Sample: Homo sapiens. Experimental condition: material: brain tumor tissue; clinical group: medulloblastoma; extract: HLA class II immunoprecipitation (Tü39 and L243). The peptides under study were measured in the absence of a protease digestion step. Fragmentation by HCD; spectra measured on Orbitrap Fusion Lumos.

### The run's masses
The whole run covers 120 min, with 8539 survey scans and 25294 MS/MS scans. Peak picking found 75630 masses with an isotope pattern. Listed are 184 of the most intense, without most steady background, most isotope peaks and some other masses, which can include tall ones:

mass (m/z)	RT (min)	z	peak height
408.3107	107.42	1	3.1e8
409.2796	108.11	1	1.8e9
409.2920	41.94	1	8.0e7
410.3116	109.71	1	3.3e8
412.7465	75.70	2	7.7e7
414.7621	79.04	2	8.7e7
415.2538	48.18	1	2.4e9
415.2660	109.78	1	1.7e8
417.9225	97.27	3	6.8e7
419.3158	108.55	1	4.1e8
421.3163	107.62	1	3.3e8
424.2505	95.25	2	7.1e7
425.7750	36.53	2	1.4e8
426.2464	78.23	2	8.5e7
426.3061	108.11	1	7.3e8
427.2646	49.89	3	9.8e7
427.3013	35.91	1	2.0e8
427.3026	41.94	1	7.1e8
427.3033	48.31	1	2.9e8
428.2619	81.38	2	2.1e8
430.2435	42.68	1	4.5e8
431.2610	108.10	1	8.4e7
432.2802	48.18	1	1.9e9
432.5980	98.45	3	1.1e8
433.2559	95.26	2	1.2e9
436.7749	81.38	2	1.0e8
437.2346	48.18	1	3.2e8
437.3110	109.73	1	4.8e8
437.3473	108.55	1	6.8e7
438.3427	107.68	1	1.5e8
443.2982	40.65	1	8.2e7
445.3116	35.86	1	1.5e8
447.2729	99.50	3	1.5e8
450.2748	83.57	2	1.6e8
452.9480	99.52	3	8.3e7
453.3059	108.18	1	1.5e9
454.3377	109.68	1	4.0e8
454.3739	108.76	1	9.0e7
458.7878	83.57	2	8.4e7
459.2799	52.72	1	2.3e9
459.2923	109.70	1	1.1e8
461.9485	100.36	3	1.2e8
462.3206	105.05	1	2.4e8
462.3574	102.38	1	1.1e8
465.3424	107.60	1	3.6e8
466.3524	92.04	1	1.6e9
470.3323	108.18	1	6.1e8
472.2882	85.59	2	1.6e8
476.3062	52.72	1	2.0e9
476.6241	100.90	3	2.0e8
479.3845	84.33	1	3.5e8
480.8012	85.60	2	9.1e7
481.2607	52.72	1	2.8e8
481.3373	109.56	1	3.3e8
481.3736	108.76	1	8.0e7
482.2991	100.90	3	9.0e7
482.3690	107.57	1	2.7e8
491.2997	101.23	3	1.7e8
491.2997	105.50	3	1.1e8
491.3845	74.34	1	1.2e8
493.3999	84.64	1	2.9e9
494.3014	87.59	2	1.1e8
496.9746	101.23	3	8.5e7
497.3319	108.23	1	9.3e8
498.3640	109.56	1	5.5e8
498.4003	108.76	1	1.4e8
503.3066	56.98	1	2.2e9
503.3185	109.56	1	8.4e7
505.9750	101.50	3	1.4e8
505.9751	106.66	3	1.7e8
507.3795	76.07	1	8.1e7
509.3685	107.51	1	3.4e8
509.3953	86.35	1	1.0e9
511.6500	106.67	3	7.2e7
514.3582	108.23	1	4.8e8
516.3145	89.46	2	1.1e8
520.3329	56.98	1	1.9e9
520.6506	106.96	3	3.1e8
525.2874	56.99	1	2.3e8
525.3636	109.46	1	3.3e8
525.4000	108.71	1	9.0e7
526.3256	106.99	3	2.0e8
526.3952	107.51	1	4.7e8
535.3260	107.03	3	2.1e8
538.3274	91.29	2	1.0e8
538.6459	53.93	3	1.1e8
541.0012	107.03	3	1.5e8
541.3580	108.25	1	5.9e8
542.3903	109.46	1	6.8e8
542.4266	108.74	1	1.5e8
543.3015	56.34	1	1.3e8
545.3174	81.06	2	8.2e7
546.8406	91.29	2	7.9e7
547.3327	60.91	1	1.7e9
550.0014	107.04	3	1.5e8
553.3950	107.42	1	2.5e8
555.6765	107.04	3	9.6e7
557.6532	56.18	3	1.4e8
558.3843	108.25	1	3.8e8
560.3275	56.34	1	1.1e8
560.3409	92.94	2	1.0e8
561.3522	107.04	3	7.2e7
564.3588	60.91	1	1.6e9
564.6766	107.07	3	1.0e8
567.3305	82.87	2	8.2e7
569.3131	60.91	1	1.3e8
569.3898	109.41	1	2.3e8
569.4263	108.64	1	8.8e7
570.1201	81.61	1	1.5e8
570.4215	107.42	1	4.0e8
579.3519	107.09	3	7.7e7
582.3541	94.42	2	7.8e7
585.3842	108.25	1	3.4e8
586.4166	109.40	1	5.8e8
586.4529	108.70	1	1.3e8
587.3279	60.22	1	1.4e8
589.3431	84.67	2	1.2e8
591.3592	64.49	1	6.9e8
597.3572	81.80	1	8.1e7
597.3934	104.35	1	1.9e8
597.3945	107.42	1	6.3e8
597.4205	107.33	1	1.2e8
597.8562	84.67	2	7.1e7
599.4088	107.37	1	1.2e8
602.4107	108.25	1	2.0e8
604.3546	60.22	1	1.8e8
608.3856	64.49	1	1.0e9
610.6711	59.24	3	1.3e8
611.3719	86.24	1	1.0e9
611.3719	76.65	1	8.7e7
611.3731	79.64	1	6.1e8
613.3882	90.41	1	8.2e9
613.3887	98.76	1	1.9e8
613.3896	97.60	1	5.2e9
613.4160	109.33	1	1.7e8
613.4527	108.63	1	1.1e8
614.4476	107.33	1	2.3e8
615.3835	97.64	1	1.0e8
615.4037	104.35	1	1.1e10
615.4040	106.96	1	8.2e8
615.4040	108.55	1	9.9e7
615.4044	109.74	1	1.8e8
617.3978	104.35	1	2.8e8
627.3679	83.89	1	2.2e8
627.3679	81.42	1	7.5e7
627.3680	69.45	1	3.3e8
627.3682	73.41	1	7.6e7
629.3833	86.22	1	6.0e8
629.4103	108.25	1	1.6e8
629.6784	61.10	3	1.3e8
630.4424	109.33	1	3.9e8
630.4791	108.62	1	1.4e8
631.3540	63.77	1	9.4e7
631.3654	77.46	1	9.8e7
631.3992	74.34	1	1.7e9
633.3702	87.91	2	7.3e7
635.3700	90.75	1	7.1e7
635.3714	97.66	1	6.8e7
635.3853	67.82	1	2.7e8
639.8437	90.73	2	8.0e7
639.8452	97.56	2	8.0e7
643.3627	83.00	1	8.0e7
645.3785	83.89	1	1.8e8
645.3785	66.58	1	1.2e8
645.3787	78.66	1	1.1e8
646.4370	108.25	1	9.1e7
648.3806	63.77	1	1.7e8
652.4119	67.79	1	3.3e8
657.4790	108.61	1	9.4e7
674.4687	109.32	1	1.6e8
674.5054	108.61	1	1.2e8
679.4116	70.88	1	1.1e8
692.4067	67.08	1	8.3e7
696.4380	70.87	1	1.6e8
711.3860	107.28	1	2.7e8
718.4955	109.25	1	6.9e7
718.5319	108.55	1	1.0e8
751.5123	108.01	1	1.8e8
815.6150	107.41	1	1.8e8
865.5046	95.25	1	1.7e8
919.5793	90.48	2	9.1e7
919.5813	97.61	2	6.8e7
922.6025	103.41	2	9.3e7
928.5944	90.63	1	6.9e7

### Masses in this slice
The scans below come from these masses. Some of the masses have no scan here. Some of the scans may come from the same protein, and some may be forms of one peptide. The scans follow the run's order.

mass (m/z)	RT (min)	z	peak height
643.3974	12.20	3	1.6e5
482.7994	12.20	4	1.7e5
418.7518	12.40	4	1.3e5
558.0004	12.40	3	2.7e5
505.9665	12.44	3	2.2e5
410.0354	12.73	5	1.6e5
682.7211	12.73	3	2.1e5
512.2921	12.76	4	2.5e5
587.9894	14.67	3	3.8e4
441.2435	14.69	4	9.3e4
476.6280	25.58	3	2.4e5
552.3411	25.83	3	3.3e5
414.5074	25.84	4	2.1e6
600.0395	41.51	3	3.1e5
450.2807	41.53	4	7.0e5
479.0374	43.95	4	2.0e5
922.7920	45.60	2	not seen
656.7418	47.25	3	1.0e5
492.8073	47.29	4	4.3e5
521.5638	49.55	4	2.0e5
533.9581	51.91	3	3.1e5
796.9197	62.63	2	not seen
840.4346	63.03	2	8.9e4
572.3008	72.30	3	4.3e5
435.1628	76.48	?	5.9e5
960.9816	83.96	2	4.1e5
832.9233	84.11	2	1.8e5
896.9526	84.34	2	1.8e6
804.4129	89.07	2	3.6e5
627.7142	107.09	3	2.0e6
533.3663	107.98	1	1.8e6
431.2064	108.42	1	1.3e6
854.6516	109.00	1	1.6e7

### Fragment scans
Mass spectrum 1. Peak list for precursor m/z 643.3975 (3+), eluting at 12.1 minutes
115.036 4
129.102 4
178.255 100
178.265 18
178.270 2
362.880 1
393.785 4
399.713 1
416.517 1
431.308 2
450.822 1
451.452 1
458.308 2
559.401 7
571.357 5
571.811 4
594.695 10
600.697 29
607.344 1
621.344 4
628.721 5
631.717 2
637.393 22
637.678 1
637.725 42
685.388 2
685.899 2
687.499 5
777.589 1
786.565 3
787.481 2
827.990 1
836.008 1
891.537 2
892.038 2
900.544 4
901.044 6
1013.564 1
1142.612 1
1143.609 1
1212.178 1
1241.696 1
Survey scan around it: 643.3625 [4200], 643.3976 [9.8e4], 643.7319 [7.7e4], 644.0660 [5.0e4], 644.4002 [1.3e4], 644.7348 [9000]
Possible sequences:
1. KVRKSSTPEEVKKRKK, 99%
From: Cofilin-1 (CFL1, P23528)
Peak assignments: 129.10 = y1-H2O, 393.79 = y6^2, 431.31 = y3, 458.31 = y7^2, 559.40 = y4, 571.36 = y9^2, 571.81 = b10^2, 600.70 = y15^3, 621.34 = b11^2, 637.39 = prec-H2O^3, 637.73 = prec-NH3^3, 685.39 = b12^2, 687.50 = y5, 786.57 = y6, 787.48 = b7, 891.54 = b15^2, 892.04 = y15-NH3^2, 900.54 = y15^2, 901.04 = y15^2 13C, 1013.56 = b9, 1142.61 = b10, 1143.61 = b10 13C, 1241.70 = b11

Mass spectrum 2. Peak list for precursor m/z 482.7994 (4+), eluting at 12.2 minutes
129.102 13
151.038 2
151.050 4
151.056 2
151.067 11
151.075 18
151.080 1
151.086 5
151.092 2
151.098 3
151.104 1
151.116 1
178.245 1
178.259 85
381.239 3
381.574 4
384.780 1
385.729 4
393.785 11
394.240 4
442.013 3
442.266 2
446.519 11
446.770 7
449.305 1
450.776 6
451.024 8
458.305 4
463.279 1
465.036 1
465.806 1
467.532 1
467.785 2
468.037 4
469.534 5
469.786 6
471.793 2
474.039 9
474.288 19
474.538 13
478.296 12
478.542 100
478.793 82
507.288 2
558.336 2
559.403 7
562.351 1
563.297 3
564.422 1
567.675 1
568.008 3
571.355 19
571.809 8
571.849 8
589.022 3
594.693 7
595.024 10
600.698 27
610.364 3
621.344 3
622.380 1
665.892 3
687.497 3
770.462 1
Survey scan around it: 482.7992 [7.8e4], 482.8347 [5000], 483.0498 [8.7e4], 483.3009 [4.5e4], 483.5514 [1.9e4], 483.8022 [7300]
Same neutral mass as scan 1, at another charge and at about the same time. Shared peaks include that scan's b10^2, b11^2, y4, y5, y6^2, y7^2, y9^2 and y15^3.
Possible sequences:
1. KVRKSSTPEEVKKRKK, 99%
From: Cofilin-1 (CFL1, P23528)
Peak assignments: 129.10 = y1-H2O, 381.24 = y9^3, 381.57 = y9^3 13C, 385.73 = b7-NH3^2, 393.79 = y6^2, 394.24 = b7^2, 449.31 = y7-H2O^2, 450.78 = y15^4, 451.02 = y15^4 13C, 458.31 = y7^2, 478.30 = prec-H2O^4, 478.54 = prec-NH3^4, 478.79 = prec-NH3^4 13C, 507.29 = b9^2, 559.40 = y4, 562.35 = y9-H2O^2, 563.30 = b10-NH3^2, 567.68 = y14^3, 571.36 = y9^2, 571.81 = b10^2, 594.69 = b15^3, 595.02 = b15^3 13C, 600.70 = y15^3, 621.34 = b11^2, 687.50 = y5

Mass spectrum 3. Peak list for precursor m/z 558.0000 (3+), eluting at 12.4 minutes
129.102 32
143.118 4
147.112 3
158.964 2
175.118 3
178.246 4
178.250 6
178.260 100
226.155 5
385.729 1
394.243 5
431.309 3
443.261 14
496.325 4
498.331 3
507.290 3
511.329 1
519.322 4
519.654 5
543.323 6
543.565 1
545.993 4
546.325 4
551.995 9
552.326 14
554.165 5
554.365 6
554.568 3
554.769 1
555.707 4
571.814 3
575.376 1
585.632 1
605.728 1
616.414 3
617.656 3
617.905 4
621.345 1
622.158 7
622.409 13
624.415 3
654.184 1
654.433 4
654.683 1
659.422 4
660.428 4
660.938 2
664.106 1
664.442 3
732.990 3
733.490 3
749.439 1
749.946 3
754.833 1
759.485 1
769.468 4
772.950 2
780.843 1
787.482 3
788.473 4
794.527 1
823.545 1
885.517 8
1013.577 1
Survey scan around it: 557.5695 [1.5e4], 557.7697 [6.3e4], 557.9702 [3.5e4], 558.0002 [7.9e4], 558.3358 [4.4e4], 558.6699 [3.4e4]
Against scan 2, the neutral mass is about 256.19 Da lighter. Recurring here: scan 2's b7^2, b9^2, b10^2 and b11^2. Moved by the same mass, divided by the ion's charge: scan 2's y5 to 431.31 (y3 here), y9^2 to 443.26 (y7^2 here).
Possible sequences:
1. KVRKSSTPEEVKKR, 90%
From: Cofilin-1 (CFL1, P23528)
Peak assignments: 175.12 = y1, 385.73 = b7-NH3^2, 394.24 = b7^2, 431.31 = y3, 443.26 = y7^2, 507.29 = b9^2, 552.00 = prec-H2O^3, 552.33 = prec-NH3^3, 571.81 = b10^2, 621.35 = b11^2, 659.42 = y5, 749.44 = b13^2, 759.49 = a7, 769.47 = b7-H2O, 787.48 = b7, 788.47 = y6, 885.52 = y7, 1013.58 = b9

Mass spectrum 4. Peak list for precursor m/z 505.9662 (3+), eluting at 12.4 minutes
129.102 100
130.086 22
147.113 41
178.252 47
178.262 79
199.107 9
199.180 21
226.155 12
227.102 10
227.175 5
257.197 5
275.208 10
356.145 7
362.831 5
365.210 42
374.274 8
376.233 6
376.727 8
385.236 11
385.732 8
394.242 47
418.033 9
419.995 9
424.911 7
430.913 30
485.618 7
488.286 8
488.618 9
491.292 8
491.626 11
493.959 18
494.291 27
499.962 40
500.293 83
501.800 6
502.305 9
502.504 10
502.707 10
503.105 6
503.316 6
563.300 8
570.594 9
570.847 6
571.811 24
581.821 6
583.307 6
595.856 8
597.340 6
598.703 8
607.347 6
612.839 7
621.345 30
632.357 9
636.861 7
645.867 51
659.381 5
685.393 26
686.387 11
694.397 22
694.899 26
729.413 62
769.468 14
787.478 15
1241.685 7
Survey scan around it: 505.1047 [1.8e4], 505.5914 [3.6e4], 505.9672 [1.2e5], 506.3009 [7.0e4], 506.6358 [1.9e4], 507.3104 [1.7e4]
Against scan 3, this peptide measures about 156.10 Da lighter. Recurring here: scan 3's b7, b7^2, b10^2 and b11^2. Moved by the same mass, divided by the ion's charge: scan 3's y3 to 275.21 (y2 here), y5 to 503.32 (y4 here), y6 to 632.36 (y5 here), y7 to 729.41 (y6 here), y7^2 to 365.21 (y6^2 here).
Possible sequences:
1. KVRKSSTPEEVKK, 99%
From: Cofilin-1 (CFL1, P23528)
Peak assignments: 129.10 = y1-H2O, 130.09 = y1-NH3, 147.11 = y1, 199.11 = int(TP), 227.10 = int(PE), 257.20 = y2-H2O, 275.21 = y2, 356.15 = int(PEE), 365.21 = y6^2, 374.27 = y3, 385.24 = b7-H2O^2, 385.73 = b7-NH3^2, 394.24 = b7^2, 499.96 = prec-H2O^3, 500.29 = prec-NH3^3, 503.32 = y4, 563.30 = b10-NH3^2, 571.81 = b10^2, 583.31 = int(PEEVK), 621.35 = b11^2, 632.36 = y5, 685.39 = b12^2, 694.40 = y12^2, 694.90 = y12^2 13C, 729.41 = y6, 769.47 = b7-H2O, 787.48 = b7, 1241.69 = b11

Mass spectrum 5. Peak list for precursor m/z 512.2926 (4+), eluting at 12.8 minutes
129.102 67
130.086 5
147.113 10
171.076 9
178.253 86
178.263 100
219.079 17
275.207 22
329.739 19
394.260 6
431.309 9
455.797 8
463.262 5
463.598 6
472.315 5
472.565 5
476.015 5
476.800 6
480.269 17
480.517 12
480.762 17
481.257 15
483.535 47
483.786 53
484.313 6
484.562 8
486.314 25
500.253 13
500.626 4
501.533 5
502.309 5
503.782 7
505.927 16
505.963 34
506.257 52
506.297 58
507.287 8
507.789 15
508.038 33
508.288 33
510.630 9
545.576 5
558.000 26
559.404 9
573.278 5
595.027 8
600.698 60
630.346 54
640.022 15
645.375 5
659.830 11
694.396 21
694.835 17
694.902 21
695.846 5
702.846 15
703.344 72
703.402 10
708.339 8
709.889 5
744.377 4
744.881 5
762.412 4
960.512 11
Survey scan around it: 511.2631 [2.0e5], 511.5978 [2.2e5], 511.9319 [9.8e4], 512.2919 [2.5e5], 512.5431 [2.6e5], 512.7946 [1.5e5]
Possible sequences:
1. DMKVRKSSTPEEVKKRK, 99%
From: Cofilin-1 (CFL1, P23528)
Peak assignments: 129.10 = y1-H2O, 130.09 = y1-NH3, 147.11 = y1, 219.08 = a2, 329.74 = y5^2, 394.26 = y6^2, 431.31 = y3, 483.54 = y16^4, 483.79 = y16^4 13C, 507.79 = prec-H2O^4, 508.04 = prec-NH3^4, 508.29 = prec-NH3^4 13C, 558.00 = y14^3, 559.40 = y4, 600.70 = y15^3, 744.38 = b13^2, 744.88 = b13^2 13C

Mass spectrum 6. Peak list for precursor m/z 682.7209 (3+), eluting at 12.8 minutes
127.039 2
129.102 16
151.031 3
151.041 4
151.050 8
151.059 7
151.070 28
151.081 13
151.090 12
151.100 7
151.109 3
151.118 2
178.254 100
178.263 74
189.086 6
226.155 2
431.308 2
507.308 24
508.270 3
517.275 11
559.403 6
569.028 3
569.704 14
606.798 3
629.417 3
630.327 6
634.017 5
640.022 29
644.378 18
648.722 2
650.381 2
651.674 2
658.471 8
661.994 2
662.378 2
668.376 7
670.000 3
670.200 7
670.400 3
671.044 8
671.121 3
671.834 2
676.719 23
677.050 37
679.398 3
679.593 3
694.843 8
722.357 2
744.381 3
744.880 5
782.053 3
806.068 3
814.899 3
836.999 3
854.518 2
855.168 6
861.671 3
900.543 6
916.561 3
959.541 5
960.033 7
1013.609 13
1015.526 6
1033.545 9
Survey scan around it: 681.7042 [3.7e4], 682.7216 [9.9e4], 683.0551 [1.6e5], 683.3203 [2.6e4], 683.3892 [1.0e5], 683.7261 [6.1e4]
The same neutral mass as scan 5, at another charge and at about the same time. The peaks in common include scan 5's b13^2, y3 and y4.
Possible sequences:
1. DMKVRKSSTPEEVKKRK, 90%
From: Cofilin-1 (CFL1, P23528)
Peak assignments: 129.10 = y1-H2O, 431.31 = y3, 507.31 = y8^2, 508.27 = b9-H2O^2, 517.28 = b9^2, 559.40 = y4, 644.38 = y16^3, 658.47 = y5, 676.72 = prec-H2O^3, 677.05 = prec-NH3^3, 694.84 = b12^2, 744.38 = b13^2, 900.54 = y15^2, 916.56 = y7, 1013.61 = y8, 1015.53 = b9-H2O, 1033.55 = b9

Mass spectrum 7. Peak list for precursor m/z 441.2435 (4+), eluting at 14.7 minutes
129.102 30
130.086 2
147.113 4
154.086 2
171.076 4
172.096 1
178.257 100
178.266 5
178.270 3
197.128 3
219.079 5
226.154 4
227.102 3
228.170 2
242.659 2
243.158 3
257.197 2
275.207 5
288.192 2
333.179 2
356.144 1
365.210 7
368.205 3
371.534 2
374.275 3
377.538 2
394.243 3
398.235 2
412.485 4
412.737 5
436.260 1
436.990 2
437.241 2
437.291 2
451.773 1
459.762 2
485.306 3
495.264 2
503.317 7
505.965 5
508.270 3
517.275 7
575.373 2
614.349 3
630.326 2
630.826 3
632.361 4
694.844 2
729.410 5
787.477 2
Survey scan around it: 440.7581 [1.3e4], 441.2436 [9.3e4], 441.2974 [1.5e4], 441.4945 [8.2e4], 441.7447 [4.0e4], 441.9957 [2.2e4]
Relative to scan 4, the neutral mass is about 246.07 Da heavier. Shared peaks include scan 4's y1, y2, y3, y4, y5, y6 and y6^2. Moved by the same mass, divided by the ion's charge: scan 4's b7^2 to 517.28 (b9^2 here), b10^2 to 694.84 (b12^2 here).
Possible sequences:
1. DMKVRKSSTPEEVKK, 99%
From: Cofilin-1 (CFL1, P23528)
Peak assignments: 129.10 = y1-H2O, 130.09 = y1-NH3, 147.11 = y1, 219.08 = a2, 243.16 = y4-H2O^2, 257.20 = y2-H2O, 275.21 = y2, 356.14 = int(PEE), 365.21 = y6^2, 374.28 = y3, 377.54 = b10^3, 412.49 = y14^4, 412.74 = y14^4 13C, 436.99 = prec-NH3^4, 437.24 = prec-NH3^4 13C, 485.31 = y4-H2O, 503.32 = y4, 505.97 = y13^3, 508.27 = b9-H2O^2, 517.28 = b9^2, 614.35 = y5-H2O, 630.33 = b11^2, 630.83 = b11^2 13C, 632.36 = y5, 694.84 = b12^2, 729.41 = y6

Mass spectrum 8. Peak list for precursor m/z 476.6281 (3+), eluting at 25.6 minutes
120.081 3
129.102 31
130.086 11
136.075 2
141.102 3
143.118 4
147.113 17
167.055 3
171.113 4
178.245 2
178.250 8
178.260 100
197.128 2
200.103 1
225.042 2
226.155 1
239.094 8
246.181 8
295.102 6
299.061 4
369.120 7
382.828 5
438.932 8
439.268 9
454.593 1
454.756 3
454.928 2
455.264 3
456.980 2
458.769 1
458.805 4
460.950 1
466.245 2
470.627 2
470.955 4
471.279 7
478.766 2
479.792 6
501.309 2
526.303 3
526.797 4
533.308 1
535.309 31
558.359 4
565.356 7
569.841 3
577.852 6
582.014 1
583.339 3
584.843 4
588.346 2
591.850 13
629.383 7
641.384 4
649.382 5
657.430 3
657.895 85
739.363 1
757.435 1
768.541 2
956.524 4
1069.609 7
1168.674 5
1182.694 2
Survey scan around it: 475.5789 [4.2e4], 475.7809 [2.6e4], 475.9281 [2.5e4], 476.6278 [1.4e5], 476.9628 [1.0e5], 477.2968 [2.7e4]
Possible sequences:
1. IGQKRSTVAQLVK, 99%
From: ATP synthase F(1) complex subunit alpha, mitochondrial (ATP5F1A, P25705)
Peak assignments: 129.10 = y1-H2O, 130.09 = y1-NH3, 143.12 = a2, 147.11 = y1, 171.11 = b2, 200.10 = int(AQ), 246.18 = y2, 438.93 = y12^3, 439.27 = y12^3 13C, 470.63 = prec-H2O^3, 470.96 = prec-NH3^3, 471.28 = b9^2, 501.31 = y9^2, 526.30 = b10-H2O^2, 526.80 = b10-NH3^2, 535.31 = b10^2, 558.36 = y5, 565.36 = y10^2, 583.34 = b11-NH3^2, 591.85 = b11^2, 629.38 = y11^2, 641.38 = b12^2, 649.38 = y12-NH3^2, 657.43 = y6, 657.90 = y12^2, 1069.61 = b10, 1182.69 = b11

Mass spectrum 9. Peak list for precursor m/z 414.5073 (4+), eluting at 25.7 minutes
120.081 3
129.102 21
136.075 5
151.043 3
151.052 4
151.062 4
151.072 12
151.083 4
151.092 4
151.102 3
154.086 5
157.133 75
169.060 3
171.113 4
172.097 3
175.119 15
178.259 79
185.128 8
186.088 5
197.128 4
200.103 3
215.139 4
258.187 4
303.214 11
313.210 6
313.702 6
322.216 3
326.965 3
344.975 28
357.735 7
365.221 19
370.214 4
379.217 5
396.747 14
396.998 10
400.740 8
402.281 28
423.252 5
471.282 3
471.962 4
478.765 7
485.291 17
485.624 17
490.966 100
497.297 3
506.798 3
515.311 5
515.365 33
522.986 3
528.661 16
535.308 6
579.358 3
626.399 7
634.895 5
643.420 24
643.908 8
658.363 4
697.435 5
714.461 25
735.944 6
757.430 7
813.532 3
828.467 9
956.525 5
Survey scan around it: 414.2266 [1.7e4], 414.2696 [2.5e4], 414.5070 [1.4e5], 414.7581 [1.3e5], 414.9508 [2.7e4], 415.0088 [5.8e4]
Possible sequences:
1. AIGQKRSTVAQLVKR, 99%
From: ATP synthase F(1) complex subunit alpha, mitochondrial (ATP5F1A, P25705)
Peak assignments: 157.13 = a2, 171.11 = int(IG), 175.12 = y1, 185.13 = b2, 186.09 = int(GQ), 200.10 = int(AQ), 258.19 = y4^2, 303.21 = y2, 313.70 = y5-NH3^2, 322.22 = y5^2, 357.74 = y6^2, 396.75 = y14^4, 397.00 = y14^4 13C, 402.28 = y3, 471.28 = b9^2, 471.96 = y12^3, 490.97 = y13^3, 506.80 = b10^2, 515.37 = y4, 528.66 = y14^3, 579.36 = y10^2, 626.40 = y5-NH3, 634.90 = y11-NH3^2, 643.42 = y5, 697.44 = y6-NH3, 714.46 = y6, 735.94 = y13^2, 813.53 = y7

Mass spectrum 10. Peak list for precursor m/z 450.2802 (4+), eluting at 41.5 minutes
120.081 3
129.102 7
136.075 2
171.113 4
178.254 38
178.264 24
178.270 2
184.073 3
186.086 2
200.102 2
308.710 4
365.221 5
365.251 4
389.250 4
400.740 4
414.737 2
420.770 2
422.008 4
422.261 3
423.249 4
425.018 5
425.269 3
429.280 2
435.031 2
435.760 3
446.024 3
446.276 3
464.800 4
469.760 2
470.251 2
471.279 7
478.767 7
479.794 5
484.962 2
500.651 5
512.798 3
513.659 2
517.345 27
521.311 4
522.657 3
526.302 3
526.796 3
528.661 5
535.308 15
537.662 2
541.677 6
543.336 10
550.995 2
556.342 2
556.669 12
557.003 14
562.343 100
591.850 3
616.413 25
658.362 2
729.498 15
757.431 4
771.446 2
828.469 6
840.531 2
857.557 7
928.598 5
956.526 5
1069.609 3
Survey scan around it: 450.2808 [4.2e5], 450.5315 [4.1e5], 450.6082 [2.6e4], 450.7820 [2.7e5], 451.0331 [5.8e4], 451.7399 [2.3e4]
Compared with scan 8, the neutral mass is about 370.23 Da heavier. Shared peaks include that scan's b2, b9^2, b10, b10^2 and b11^2. Shifted by that mass, divided by the ion's charge: scan 8's y1 to 517.35 (y4 here), y2 to 616.41 (y5 here), y5 to 928.60 (y8 here), y12^3 to 562.34 (y15^3 here).
Possible sequences:
1. IGQKRSTVAQLVKRLT, 99%
From: ATP synthase F(1) complex subunit alpha, mitochondrial (ATP5F1A, P25705)
Peak assignments: 171.11 = b2, 186.09 = int(GQ), 200.10 = int(AQ), 308.71 = y5^2, 365.25 = y6^2, 389.25 = y3, 420.77 = y7-NH3^2, 422.01 = y15^4, 422.26 = y15^4 13C, 429.28 = y7^2, 435.76 = b8^2, 446.02 = prec-NH3^4, 446.28 = prec-NH3^4 13C, 464.80 = y8^2, 471.28 = b9^2, 500.65 = y13^3, 517.35 = y4, 522.66 = b14^3, 526.30 = b10-H2O^2, 526.80 = b10-NH3^2, 535.31 = b10^2, 543.34 = y14^3, 556.34 = y10-NH3^2, 562.34 = y15^3, 591.85 = b11^2, 616.41 = y5, 729.50 = y6, 771.45 = b7, 840.53 = y7-NH3, 857.56 = y7, 928.60 = y8, 1069.61 = b10

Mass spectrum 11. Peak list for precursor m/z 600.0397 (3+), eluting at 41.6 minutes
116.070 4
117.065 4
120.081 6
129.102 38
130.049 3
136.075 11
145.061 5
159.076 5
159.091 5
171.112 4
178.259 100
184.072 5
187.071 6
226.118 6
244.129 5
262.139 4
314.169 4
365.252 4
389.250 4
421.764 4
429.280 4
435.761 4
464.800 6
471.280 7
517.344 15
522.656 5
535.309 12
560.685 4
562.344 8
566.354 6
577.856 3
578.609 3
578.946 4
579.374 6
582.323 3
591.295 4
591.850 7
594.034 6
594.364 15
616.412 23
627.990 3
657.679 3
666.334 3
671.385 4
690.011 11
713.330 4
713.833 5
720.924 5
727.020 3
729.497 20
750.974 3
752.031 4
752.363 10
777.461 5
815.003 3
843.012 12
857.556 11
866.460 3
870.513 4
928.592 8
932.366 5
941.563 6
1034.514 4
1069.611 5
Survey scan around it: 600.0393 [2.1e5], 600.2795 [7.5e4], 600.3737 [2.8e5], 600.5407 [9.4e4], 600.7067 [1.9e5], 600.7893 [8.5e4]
Same neutral mass as scan 10, in a different charge state and at about the same time. The peaks in common include scan 10's y5, y6, y6^2, y7, y7^2, y8, y8^2 and y15^3.
Possible sequences:
1. IGQKRSTVAQLVKRLT, 99%
From: ATP synthase F(1) complex subunit alpha, mitochondrial (ATP5F1A, P25705)
Peak assignments: 171.11 = b2, 365.25 = y6^2, 389.25 = y3, 429.28 = y7^2, 435.76 = b8^2, 464.80 = y8^2, 471.28 = b9^2, 517.34 = y4, 535.31 = b10^2, 562.34 = y15^3, 591.85 = b11^2, 594.03 = prec-H2O^3, 594.36 = prec-NH3^3, 616.41 = y5, 729.50 = y6, 843.01 = y15^2, 857.56 = y7, 870.51 = b8, 928.59 = y8, 1069.61 = b10

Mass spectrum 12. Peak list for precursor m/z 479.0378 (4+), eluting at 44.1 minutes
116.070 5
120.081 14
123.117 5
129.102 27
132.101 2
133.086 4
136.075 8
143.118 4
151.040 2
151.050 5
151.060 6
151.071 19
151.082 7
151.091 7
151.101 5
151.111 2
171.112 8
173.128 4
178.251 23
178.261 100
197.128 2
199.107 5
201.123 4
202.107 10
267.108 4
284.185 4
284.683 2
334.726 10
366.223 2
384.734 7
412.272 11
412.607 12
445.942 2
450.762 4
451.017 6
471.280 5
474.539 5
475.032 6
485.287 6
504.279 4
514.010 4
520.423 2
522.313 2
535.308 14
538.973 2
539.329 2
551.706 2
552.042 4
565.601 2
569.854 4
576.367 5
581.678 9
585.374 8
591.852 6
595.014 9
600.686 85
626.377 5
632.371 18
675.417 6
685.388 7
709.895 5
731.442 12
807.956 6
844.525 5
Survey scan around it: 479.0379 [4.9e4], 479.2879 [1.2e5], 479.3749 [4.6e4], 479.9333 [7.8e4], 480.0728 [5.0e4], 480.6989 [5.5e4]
Relative to scan 11, the neutral mass is about 115.02 Da heavier. The peaks in common include scan 11's b2, b9^2, b10^2 and b11^2. Shifted by that mass, divided by the ion's charge: that scan's y3 to 504.28 (y4 here), y4 to 632.37 (y5 here), y5 to 731.44 (y6 here), y6 to 844.53 (y7 here), y8^2 to 522.31 (y9^2 here).
Possible sequences:
1. IGQKRSTVAQLVKRLTD, 98%
From: ATP synthase F(1) complex subunit alpha, mitochondrial (ATP5F1A, P25705)
Peak assignments: 143.12 = a2, 171.11 = b2, 366.22 = y6^2, 450.76 = y16^4, 451.02 = y16^4 13C, 471.28 = b9^2, 474.54 = prec-H2O^4, 504.28 = y4, 522.31 = y9^2, 535.31 = b10^2, 581.68 = y15^3, 591.85 = b11^2, 600.69 = y16^3, 632.37 = y5, 731.44 = y6, 844.53 = y7

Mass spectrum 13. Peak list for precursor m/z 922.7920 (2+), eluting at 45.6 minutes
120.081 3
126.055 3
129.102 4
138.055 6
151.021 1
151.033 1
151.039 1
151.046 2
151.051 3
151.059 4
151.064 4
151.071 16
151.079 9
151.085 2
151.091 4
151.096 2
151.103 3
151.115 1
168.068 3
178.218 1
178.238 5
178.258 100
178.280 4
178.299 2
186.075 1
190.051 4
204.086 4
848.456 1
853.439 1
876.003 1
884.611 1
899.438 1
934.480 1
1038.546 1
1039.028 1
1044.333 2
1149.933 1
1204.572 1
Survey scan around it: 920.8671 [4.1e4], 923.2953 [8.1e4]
Possible sequences: no confident match

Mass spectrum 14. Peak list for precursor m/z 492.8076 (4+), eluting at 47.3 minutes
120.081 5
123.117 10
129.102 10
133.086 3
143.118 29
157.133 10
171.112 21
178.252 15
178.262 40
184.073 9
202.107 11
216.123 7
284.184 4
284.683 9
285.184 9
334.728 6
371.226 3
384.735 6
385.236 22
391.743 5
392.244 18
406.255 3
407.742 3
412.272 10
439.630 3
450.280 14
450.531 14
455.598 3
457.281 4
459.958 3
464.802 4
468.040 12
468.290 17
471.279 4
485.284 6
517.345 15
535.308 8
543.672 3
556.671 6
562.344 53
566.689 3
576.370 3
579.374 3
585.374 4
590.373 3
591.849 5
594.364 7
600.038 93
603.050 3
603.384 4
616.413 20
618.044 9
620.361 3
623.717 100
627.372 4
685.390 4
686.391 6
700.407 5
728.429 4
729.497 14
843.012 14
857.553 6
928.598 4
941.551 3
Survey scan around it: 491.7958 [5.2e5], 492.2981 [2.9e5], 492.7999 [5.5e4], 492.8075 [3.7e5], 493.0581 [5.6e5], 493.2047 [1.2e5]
Against scan 11, this peptide measures about 170.10 Da heavier. The peaks in common include scan 11's y4, y5, y6, y7, y8, y8^2, y15^2 and y15^3. Moved by the same mass, divided by the ion's charge: that scan's b10^2 to 620.36 (b12^2 here).
Possible sequences:
1. VAIGQKRSTVAQLVKRLT, 99%
From: ATP synthase F(1) complex subunit alpha, mitochondrial (ATP5F1A, P25705)
Peak assignments: 143.12 = a2, 171.11 = b2, 371.23 = b11^3, 450.28 = y16^4, 450.53 = y16^4 13C, 464.80 = y8^2, 468.04 = y17^4, 468.29 = y17^4 13C, 471.28 = b9^2, 517.35 = y4, 562.34 = y15^3, 600.04 = y16^3, 616.41 = y5, 620.36 = b12^2, 623.72 = y17^3, 729.50 = y6, 843.01 = y15^2, 857.55 = y7, 928.60 = y8, 941.55 = b9

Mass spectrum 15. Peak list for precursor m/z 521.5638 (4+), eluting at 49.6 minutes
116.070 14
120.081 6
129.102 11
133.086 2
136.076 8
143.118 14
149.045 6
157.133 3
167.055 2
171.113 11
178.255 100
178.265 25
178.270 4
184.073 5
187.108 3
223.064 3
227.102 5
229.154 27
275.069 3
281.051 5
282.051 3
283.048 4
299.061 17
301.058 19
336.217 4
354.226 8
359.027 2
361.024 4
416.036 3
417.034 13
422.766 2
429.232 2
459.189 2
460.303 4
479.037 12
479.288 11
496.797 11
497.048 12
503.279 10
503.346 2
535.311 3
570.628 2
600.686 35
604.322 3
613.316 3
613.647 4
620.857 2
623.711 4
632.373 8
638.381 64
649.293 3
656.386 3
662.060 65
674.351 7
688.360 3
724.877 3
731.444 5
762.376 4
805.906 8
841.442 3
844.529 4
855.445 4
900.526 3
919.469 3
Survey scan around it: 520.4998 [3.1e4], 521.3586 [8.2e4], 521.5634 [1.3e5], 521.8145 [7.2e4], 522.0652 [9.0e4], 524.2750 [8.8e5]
Relative to scan 14, this peptide measures about 115.02 Da heavier. Shared peaks include that scan's b2. Moved by the same mass, divided by the ion's charge: scan 14's y4 to 632.37 (y5 here), y5 to 731.44 (y6 here), y6 to 844.53 (y7 here), y15^2 to 900.53 (y16^2 here), y15^3 to 600.69 (y16^3 here).
Possible sequences:
1. VAIGQKRSTVAQLVKRLTD, 90%
From: ATP synthase F(1) complex subunit alpha, mitochondrial (ATP5F1A, P25705)
Peak assignments: 143.12 = a2, 171.11 = b2, 422.77 = y7^2, 479.04 = y17^4, 479.29 = y17^4 13C, 496.80 = y18^4, 497.05 = y18^4 13C, 600.69 = y16^3, 632.37 = y5, 638.38 = y17^3, 662.06 = y18^3, 731.44 = y6, 844.53 = y7, 900.53 = y16^2

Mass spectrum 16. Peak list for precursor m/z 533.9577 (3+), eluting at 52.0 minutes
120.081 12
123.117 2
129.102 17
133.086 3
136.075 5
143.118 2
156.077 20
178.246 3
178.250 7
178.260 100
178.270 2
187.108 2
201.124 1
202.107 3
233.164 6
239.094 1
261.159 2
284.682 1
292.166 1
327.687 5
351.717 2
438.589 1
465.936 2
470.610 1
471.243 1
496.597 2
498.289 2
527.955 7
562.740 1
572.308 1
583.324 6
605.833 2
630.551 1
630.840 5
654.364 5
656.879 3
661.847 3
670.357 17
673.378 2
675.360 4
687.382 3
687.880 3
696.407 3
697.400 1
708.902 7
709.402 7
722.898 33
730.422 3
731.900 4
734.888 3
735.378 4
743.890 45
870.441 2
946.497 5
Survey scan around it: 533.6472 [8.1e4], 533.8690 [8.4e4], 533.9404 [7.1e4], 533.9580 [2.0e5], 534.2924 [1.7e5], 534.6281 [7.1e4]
Possible sequences:
1. IFERIASEASRLAH, 99%
From: Histone H2B type 1-L (H2BC13, Q99880) (or a close relative)
Peak assignments: 120.08 = Imm-F, 156.08 = y1, 233.16 = a2, 261.16 = b2, 292.17 = y5^2, 327.69 = y6^2, 471.24 = y9^2, 527.96 = prec-H2O^3, 583.32 = y5, 605.83 = y11^2, 630.84 = b11^2, 654.36 = y6, 661.85 = y12-NH3^2, 670.36 = y12^2, 687.38 = b12^2, 687.88 = b12^2 13C, 722.90 = b13^2, 730.42 = b6, 734.89 = y13-H2O^2, 735.38 = y13-NH3^2, 743.89 = y13^2, 870.44 = y8, 946.50 = b8

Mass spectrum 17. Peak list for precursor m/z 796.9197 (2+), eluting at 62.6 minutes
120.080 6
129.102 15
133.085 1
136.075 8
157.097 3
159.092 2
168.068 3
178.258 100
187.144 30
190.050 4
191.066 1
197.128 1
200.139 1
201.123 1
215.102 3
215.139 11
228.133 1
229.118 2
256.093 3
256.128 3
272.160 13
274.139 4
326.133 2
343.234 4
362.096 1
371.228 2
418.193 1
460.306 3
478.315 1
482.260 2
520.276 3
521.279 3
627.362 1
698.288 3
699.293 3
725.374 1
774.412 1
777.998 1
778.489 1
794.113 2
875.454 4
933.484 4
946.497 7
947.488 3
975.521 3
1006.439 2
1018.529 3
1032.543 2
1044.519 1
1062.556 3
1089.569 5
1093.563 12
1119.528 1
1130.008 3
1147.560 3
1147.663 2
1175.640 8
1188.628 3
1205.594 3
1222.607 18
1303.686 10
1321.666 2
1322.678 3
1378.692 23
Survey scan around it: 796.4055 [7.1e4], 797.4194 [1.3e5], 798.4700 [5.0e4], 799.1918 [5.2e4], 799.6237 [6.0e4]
Possible sequences:
1. TIGVEFATRSIQVDG, 99%
From: Ras-related protein Rab-11A (RAB11A, P62491) (or a close relative)
Peak assignments: 120.08 = Imm-F, 129.10 = int(GV-CO), 157.10 = int(GV), 187.14 = a2, 191.07 = y2, 197.13 = b2-H2O, 200.14 = int(QV-CO), 201.12 = int(SI), 215.10 = int(VD), 215.14 = b2, 228.13 = int(QV), 229.12 = int(VE), 272.16 = b3, 343.23 = a4, 371.23 = b4, 418.19 = y4, 482.26 = b5-H2O, 774.41 = y7, 875.45 = y8, 946.50 = y9, 975.52 = b9, 1062.56 = b10, 1093.56 = y10, 1175.64 = b11, 1222.61 = y11, 1303.69 = b12, 1321.67 = y12, 1378.69 = y13

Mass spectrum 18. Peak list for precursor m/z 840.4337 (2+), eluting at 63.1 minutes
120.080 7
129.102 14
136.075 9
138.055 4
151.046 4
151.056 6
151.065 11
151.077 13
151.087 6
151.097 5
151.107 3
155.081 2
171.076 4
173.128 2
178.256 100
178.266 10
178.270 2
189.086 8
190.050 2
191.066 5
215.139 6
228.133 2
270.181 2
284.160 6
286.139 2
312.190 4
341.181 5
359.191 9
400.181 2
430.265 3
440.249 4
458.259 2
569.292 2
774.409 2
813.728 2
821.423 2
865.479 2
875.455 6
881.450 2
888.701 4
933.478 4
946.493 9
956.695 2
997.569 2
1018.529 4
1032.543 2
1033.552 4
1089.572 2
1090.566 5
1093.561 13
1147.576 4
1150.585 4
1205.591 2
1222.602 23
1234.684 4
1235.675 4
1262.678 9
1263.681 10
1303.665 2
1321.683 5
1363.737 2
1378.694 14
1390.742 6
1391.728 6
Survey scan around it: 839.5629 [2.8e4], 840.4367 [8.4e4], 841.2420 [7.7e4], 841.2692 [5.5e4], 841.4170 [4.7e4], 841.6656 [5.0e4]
Relative to scan 17, this peptide measures about 87.03 Da heavier. The peaks in common include that scan's y2, y7, y8, y9, y10, y11, y12 and y13. Moved by the same mass: scan 17's b3 to 359.19 (b4 here), b4 to 458.26 (b5 here), b11 to 1262.68 (b12 here).
Possible sequences:
1. STIGVEFATRSIQVDG, 99%
From: Ras-related protein Rab-11A (RAB11A, P62491) (or a close relative)
Peak assignments: 120.08 = Imm-F, 171.08 = b2-H2O, 189.09 = b2, 191.07 = y2, 270.18 = int(IGV), 284.16 = b3-H2O, 286.14 = int(GVE), 341.18 = b4-H2O, 359.19 = b4, 400.18 = y4-H2O, 430.27 = a5, 440.25 = b5-H2O, 458.26 = b5, 569.29 = b6-H2O, 774.41 = y7, 875.46 = y8, 946.49 = y9, 1093.56 = y10, 1222.60 = y11, 1262.68 = b12, 1263.68 = b12 13C, 1303.67 = y12-H2O, 1321.68 = y12, 1378.69 = y13

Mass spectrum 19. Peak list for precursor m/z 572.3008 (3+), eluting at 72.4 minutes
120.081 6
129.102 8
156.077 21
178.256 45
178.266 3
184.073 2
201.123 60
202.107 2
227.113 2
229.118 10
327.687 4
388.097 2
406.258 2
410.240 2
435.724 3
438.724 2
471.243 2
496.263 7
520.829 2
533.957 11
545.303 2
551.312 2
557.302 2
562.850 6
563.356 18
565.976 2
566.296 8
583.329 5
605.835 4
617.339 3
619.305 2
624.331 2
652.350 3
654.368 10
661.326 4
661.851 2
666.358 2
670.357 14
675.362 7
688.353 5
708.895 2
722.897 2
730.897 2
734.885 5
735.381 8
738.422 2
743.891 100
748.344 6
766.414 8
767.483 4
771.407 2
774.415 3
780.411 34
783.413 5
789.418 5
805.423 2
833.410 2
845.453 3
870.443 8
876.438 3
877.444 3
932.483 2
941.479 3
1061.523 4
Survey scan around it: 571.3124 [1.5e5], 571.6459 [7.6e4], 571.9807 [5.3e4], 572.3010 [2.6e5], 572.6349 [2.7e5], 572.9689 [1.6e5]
Compared with scan 16, the neutral mass is about 115.03 Da heavier. The peaks in common include scan 16's y5, y6, y6^2, y8, y9^2, y11^2, y12^2 and y13^2. Shifted by that mass, divided by the ion's charge: that scan's b6 to 845.45 (b7 here), b8 to 1061.52 (b9 here), b11^2 to 688.35 (b12^2 here), b13^2 to 780.41 (b14^2 here).
Possible sequences:
1. DIFERIASEASRLAH, 99%
From: Histone H2B type 1-L (H2BC13, Q99880) (or a close relative)
Peak assignments: 120.08 = Imm-F, 156.08 = y1, 201.12 = a2, 227.11 = y2, 229.12 = b2, 327.69 = y6^2, 435.72 = y8^2, 471.24 = y9^2, 496.26 = y13^3, 533.96 = y14^3, 566.30 = prec-H2O^3, 583.33 = y5, 605.84 = y11^2, 654.37 = y6, 661.33 = b5, 670.36 = y12^2, 688.35 = b12^2, 734.89 = y13-H2O^2, 735.38 = y13-NH3^2, 743.89 = y13^2, 771.41 = b14-H2O^2, 774.42 = b6, 780.41 = b14^2, 783.41 = y7, 845.45 = b7, 870.44 = y8, 932.48 = b8, 941.48 = y9, 1061.52 = b9

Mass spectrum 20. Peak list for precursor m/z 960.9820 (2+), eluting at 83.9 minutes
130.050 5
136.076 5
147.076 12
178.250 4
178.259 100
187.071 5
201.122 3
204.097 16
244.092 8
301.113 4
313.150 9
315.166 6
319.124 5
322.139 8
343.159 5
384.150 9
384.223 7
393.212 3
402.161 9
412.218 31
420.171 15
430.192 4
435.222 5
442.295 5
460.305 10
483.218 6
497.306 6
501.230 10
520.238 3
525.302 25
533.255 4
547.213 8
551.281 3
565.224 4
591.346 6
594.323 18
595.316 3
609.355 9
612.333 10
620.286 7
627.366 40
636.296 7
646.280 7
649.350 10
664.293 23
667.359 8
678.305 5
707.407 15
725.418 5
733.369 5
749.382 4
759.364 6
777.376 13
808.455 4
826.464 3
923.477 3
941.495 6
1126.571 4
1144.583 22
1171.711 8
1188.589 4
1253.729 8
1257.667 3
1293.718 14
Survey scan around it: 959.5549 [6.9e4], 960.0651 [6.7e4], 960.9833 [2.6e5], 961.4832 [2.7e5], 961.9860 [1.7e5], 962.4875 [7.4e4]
Possible sequences:
1. AGDVSAYIPTNVISITDGQ, 99%
From: ATP synthase F(1) complex subunit alpha, mitochondrial (ATP5F1A, P25705)
Peak assignments: 130.05 = y1-NH3, 136.08 = Imm-Y, 147.08 = y1, 187.07 = y2-NH3, 204.10 = y2, 244.09 = b3, 301.11 = y3-H2O, 313.15 = int(PTN), 315.17 = a4, 319.12 = y3, 322.14 = int(SAY), 343.16 = b4, 402.16 = y4-H2O, 412.22 = int(PTNV), 420.17 = y4, 430.19 = b5, 435.22 = int(SAYI), 483.22 = b6-H2O, 501.23 = b6, 525.30 = int(PTNVI), 533.26 = y5, 612.33 = int(PTNVIS), 620.29 = y6, 636.30 = a7, 646.28 = b7-H2O, 664.29 = b7, 733.37 = y7, 749.38 = a8, 759.36 = b8-H2O, 777.38 = b8, 1126.57 = y11-H2O, 1144.58 = y11, 1188.59 = b12, 1257.67 = y12

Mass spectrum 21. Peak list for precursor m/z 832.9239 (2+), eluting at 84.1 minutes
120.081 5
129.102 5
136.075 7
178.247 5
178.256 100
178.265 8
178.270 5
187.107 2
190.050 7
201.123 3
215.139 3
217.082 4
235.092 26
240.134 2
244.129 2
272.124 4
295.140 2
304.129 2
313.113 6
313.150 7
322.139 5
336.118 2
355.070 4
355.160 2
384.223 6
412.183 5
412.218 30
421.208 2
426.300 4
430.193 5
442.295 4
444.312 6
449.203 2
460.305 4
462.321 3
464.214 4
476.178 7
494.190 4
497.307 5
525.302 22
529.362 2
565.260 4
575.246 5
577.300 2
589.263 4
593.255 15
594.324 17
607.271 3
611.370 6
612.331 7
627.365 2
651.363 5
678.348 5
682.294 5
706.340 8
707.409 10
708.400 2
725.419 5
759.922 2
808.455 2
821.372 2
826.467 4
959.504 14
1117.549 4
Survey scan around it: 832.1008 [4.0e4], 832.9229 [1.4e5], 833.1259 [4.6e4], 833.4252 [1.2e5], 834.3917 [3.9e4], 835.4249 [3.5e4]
Possible sequences:
1. GDVSAYIPTNVISITD, 90%
From: ATP synthase F(1) complex subunit alpha, mitochondrial (ATP5F1A, P25705)
Peak assignments: 136.08 = Imm-Y, 217.08 = y2-H2O, 235.09 = y2, 244.13 = a3, 272.12 = b3, 295.14 = int(PTN-H2O), 304.13 = int(SAY-H2O), 313.15 = int(PTN), 322.14 = int(SAY), 412.18 = b5-H2O, 412.22 = int(PTNV), 421.21 = int(VSAY), 430.19 = b5, 525.30 = int(PTNVI), 565.26 = a6, 575.25 = b6-H2O, 593.26 = b6, 612.33 = int(PTNVIS), 678.35 = a7, 706.34 = b7, 959.50 = y9, 1117.55 = b11

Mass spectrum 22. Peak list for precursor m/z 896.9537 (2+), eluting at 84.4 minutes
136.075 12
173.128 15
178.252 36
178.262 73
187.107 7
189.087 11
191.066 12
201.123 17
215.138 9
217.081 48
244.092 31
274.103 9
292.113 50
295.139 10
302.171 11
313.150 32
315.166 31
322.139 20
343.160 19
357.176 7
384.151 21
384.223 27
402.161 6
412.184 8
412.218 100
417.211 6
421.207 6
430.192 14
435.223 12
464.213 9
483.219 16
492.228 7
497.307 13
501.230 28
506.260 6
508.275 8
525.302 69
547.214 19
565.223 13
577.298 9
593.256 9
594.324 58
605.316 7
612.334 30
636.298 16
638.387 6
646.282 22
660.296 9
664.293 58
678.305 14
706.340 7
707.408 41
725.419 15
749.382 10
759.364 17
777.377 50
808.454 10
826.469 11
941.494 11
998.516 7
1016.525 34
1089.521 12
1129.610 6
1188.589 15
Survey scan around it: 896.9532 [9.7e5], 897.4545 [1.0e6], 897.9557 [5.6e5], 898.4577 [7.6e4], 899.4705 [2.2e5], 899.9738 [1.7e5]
Against scan 20, this peptide measures about 128.06 Da lighter. Shared peaks include scan 20's b3, b4, b5, b6, b7, b8 and b12. Shifted by that mass: that scan's y3 to 191.07 (y2 here), y4 to 292.11 (y3 here), y6 to 492.23 (y5 here), y7 to 605.32 (y6 here), y11 to 1016.53 (y10 here).
Possible sequences:
1. AGDVSAYIPTNVISITDG, 99%
From: ATP synthase F(1) complex subunit alpha, mitochondrial (ATP5F1A, P25705)
Peak assignments: 136.08 = Imm-Y, 191.07 = y2, 244.09 = b3, 274.10 = y3-H2O, 292.11 = y3, 295.14 = int(PTN-H2O), 302.17 = int(SIT), 313.15 = int(PTN), 315.17 = a4, 322.14 = int(SAY), 343.16 = b4, 412.18 = b5-H2O, 412.22 = int(PTNV), 421.21 = int(VSAY), 430.19 = b5, 435.22 = int(SAYI), 483.22 = b6-H2O, 492.23 = y5, 501.23 = b6, 525.30 = int(PTNVI), 605.32 = y6, 612.33 = int(PTNVIS), 636.30 = a7, 646.28 = b7-H2O, 664.29 = b7, 749.38 = a8, 759.36 = b8-H2O, 777.38 = b8, 998.52 = y10-H2O, 1016.53 = y10, 1089.52 = b11, 1129.61 = y11, 1188.59 = b12

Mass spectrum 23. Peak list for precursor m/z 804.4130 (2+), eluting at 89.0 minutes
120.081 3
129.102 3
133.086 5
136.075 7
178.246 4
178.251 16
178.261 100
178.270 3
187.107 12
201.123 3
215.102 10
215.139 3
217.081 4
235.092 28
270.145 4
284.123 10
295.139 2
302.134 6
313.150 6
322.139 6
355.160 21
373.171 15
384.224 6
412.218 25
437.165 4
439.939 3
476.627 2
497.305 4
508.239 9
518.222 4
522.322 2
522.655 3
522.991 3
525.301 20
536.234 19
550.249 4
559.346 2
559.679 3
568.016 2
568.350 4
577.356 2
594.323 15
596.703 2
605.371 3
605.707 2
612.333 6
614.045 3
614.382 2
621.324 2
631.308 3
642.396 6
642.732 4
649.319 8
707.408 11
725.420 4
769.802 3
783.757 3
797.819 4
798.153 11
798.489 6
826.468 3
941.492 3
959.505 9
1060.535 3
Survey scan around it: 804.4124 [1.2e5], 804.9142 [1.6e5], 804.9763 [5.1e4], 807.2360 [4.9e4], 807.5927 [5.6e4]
Compared with scan 21, the neutral mass is about 57.02 Da lighter. The peaks in common include scan 21's y2 and y9. Shifted by that mass: scan 21's b3 to 215.10 (b2 here), b5 to 373.17 (b4 here), b6 to 536.23 (b5 here), b7 to 649.32 (b6 here), b11 to 1060.54 (b10 here).
Possible sequences:
1. DVSAYIPTNVISITD, 99%
From: ATP synthase F(1) complex subunit alpha, mitochondrial (ATP5F1A, P25705)
Peak assignments: 136.08 = Imm-Y, 187.11 = a2, 215.10 = b2, 217.08 = y2-H2O, 235.09 = y2, 284.12 = b3-H2O, 295.14 = int(PTN-H2O), 302.13 = b3, 313.15 = int(PTN), 322.14 = int(SAY), 355.16 = b4-H2O, 373.17 = b4, 412.22 = int(PTNV), 508.24 = a5, 518.22 = b5-H2O, 525.30 = int(PTNVI), 536.23 = b5, 612.33 = int(PTNVIS), 621.32 = a6, 631.31 = b6-H2O, 649.32 = b6, 941.49 = y9-H2O, 959.51 = y9, 1060.54 = b10

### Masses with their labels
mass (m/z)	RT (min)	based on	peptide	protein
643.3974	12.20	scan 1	KVRKSSTPEEVKKRKK	CFL1
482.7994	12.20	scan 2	KVRKSSTPEEVKKRKK	CFL1
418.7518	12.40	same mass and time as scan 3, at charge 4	KVRKSSTPEEVKKR	CFL1
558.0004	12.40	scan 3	KVRKSSTPEEVKKR	CFL1
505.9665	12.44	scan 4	KVRKSSTPEEVKK	CFL1
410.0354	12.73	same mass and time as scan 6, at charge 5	DMKVRKSSTPEEVKKRK	CFL1
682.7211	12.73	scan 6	DMKVRKSSTPEEVKKRK	CFL1
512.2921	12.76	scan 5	DMKVRKSSTPEEVKKRK	CFL1
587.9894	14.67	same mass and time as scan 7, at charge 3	DMKVRKSSTPEEVKK	CFL1
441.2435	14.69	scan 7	DMKVRKSSTPEEVKK	CFL1
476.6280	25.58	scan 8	IGQKRSTVAQLVK	ATP5F1A
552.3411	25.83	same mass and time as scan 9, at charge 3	AIGQKRSTVAQLVKR	ATP5F1A
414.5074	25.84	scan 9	AIGQKRSTVAQLVKR	ATP5F1A
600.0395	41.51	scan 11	IGQKRSTVAQLVKRLT	ATP5F1A
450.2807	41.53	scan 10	IGQKRSTVAQLVKRLT	ATP5F1A
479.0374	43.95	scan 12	IGQKRSTVAQLVKRLTD	ATP5F1A
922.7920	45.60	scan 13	unknown	-
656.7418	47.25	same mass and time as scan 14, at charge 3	VAIGQKRSTVAQLVKRLT	ATP5F1A
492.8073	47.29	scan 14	VAIGQKRSTVAQLVKRLT	ATP5F1A
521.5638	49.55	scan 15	VAIGQKRSTVAQLVKRLTD	ATP5F1A
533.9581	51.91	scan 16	IFERIASEASRLAH	H2BC13 (or a close relative)
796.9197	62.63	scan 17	TIGVEFATRSIQVDG	RAB11A (or a close relative)
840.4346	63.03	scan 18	STIGVEFATRSIQVDG	RAB11A (or a close relative)
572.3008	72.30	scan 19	DIFERIASEASRLAH	H2BC13 (or a close relative)
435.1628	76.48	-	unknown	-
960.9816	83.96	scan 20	AGDVSAYIPTNVISITDGQ	ATP5F1A
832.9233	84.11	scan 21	GDVSAYIPTNVISITD	ATP5F1A
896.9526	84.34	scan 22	AGDVSAYIPTNVISITDG	ATP5F1A
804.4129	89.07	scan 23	DVSAYIPTNVISITD	ATP5F1A
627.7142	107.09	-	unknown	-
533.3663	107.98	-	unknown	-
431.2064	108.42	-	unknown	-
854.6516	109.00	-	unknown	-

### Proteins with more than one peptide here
- Scans 1, 2, 3, 4, 5, 6 and 7: 5 peptides of Cofilin-1 (CFL1, P23528). These scans cover residues 17-34 of its 166 residues.
- Scans 8, 9, 10, 11, 12, 14, 15, 20, 21, 22 and 23: 10 peptides of ATP synthase F(1) complex subunit alpha, mitochondrial (ATP5F1A, P25705). These scans cover residues 247-265 and 374-392 of its 553 residues.
- Scans 16 and 19: 2 peptides of Histone H2B type 1-L (H2BC13, Q99880). These scans cover residues 69-83 of its 126 residues. Each could also come from a close relative.
- Scans 17 and 18: 2 peptides of Ras-related protein Rab-11A (RAB11A, P62491). These scans cover residues 42-57 of its 216 residues. Each could also come from a close relative.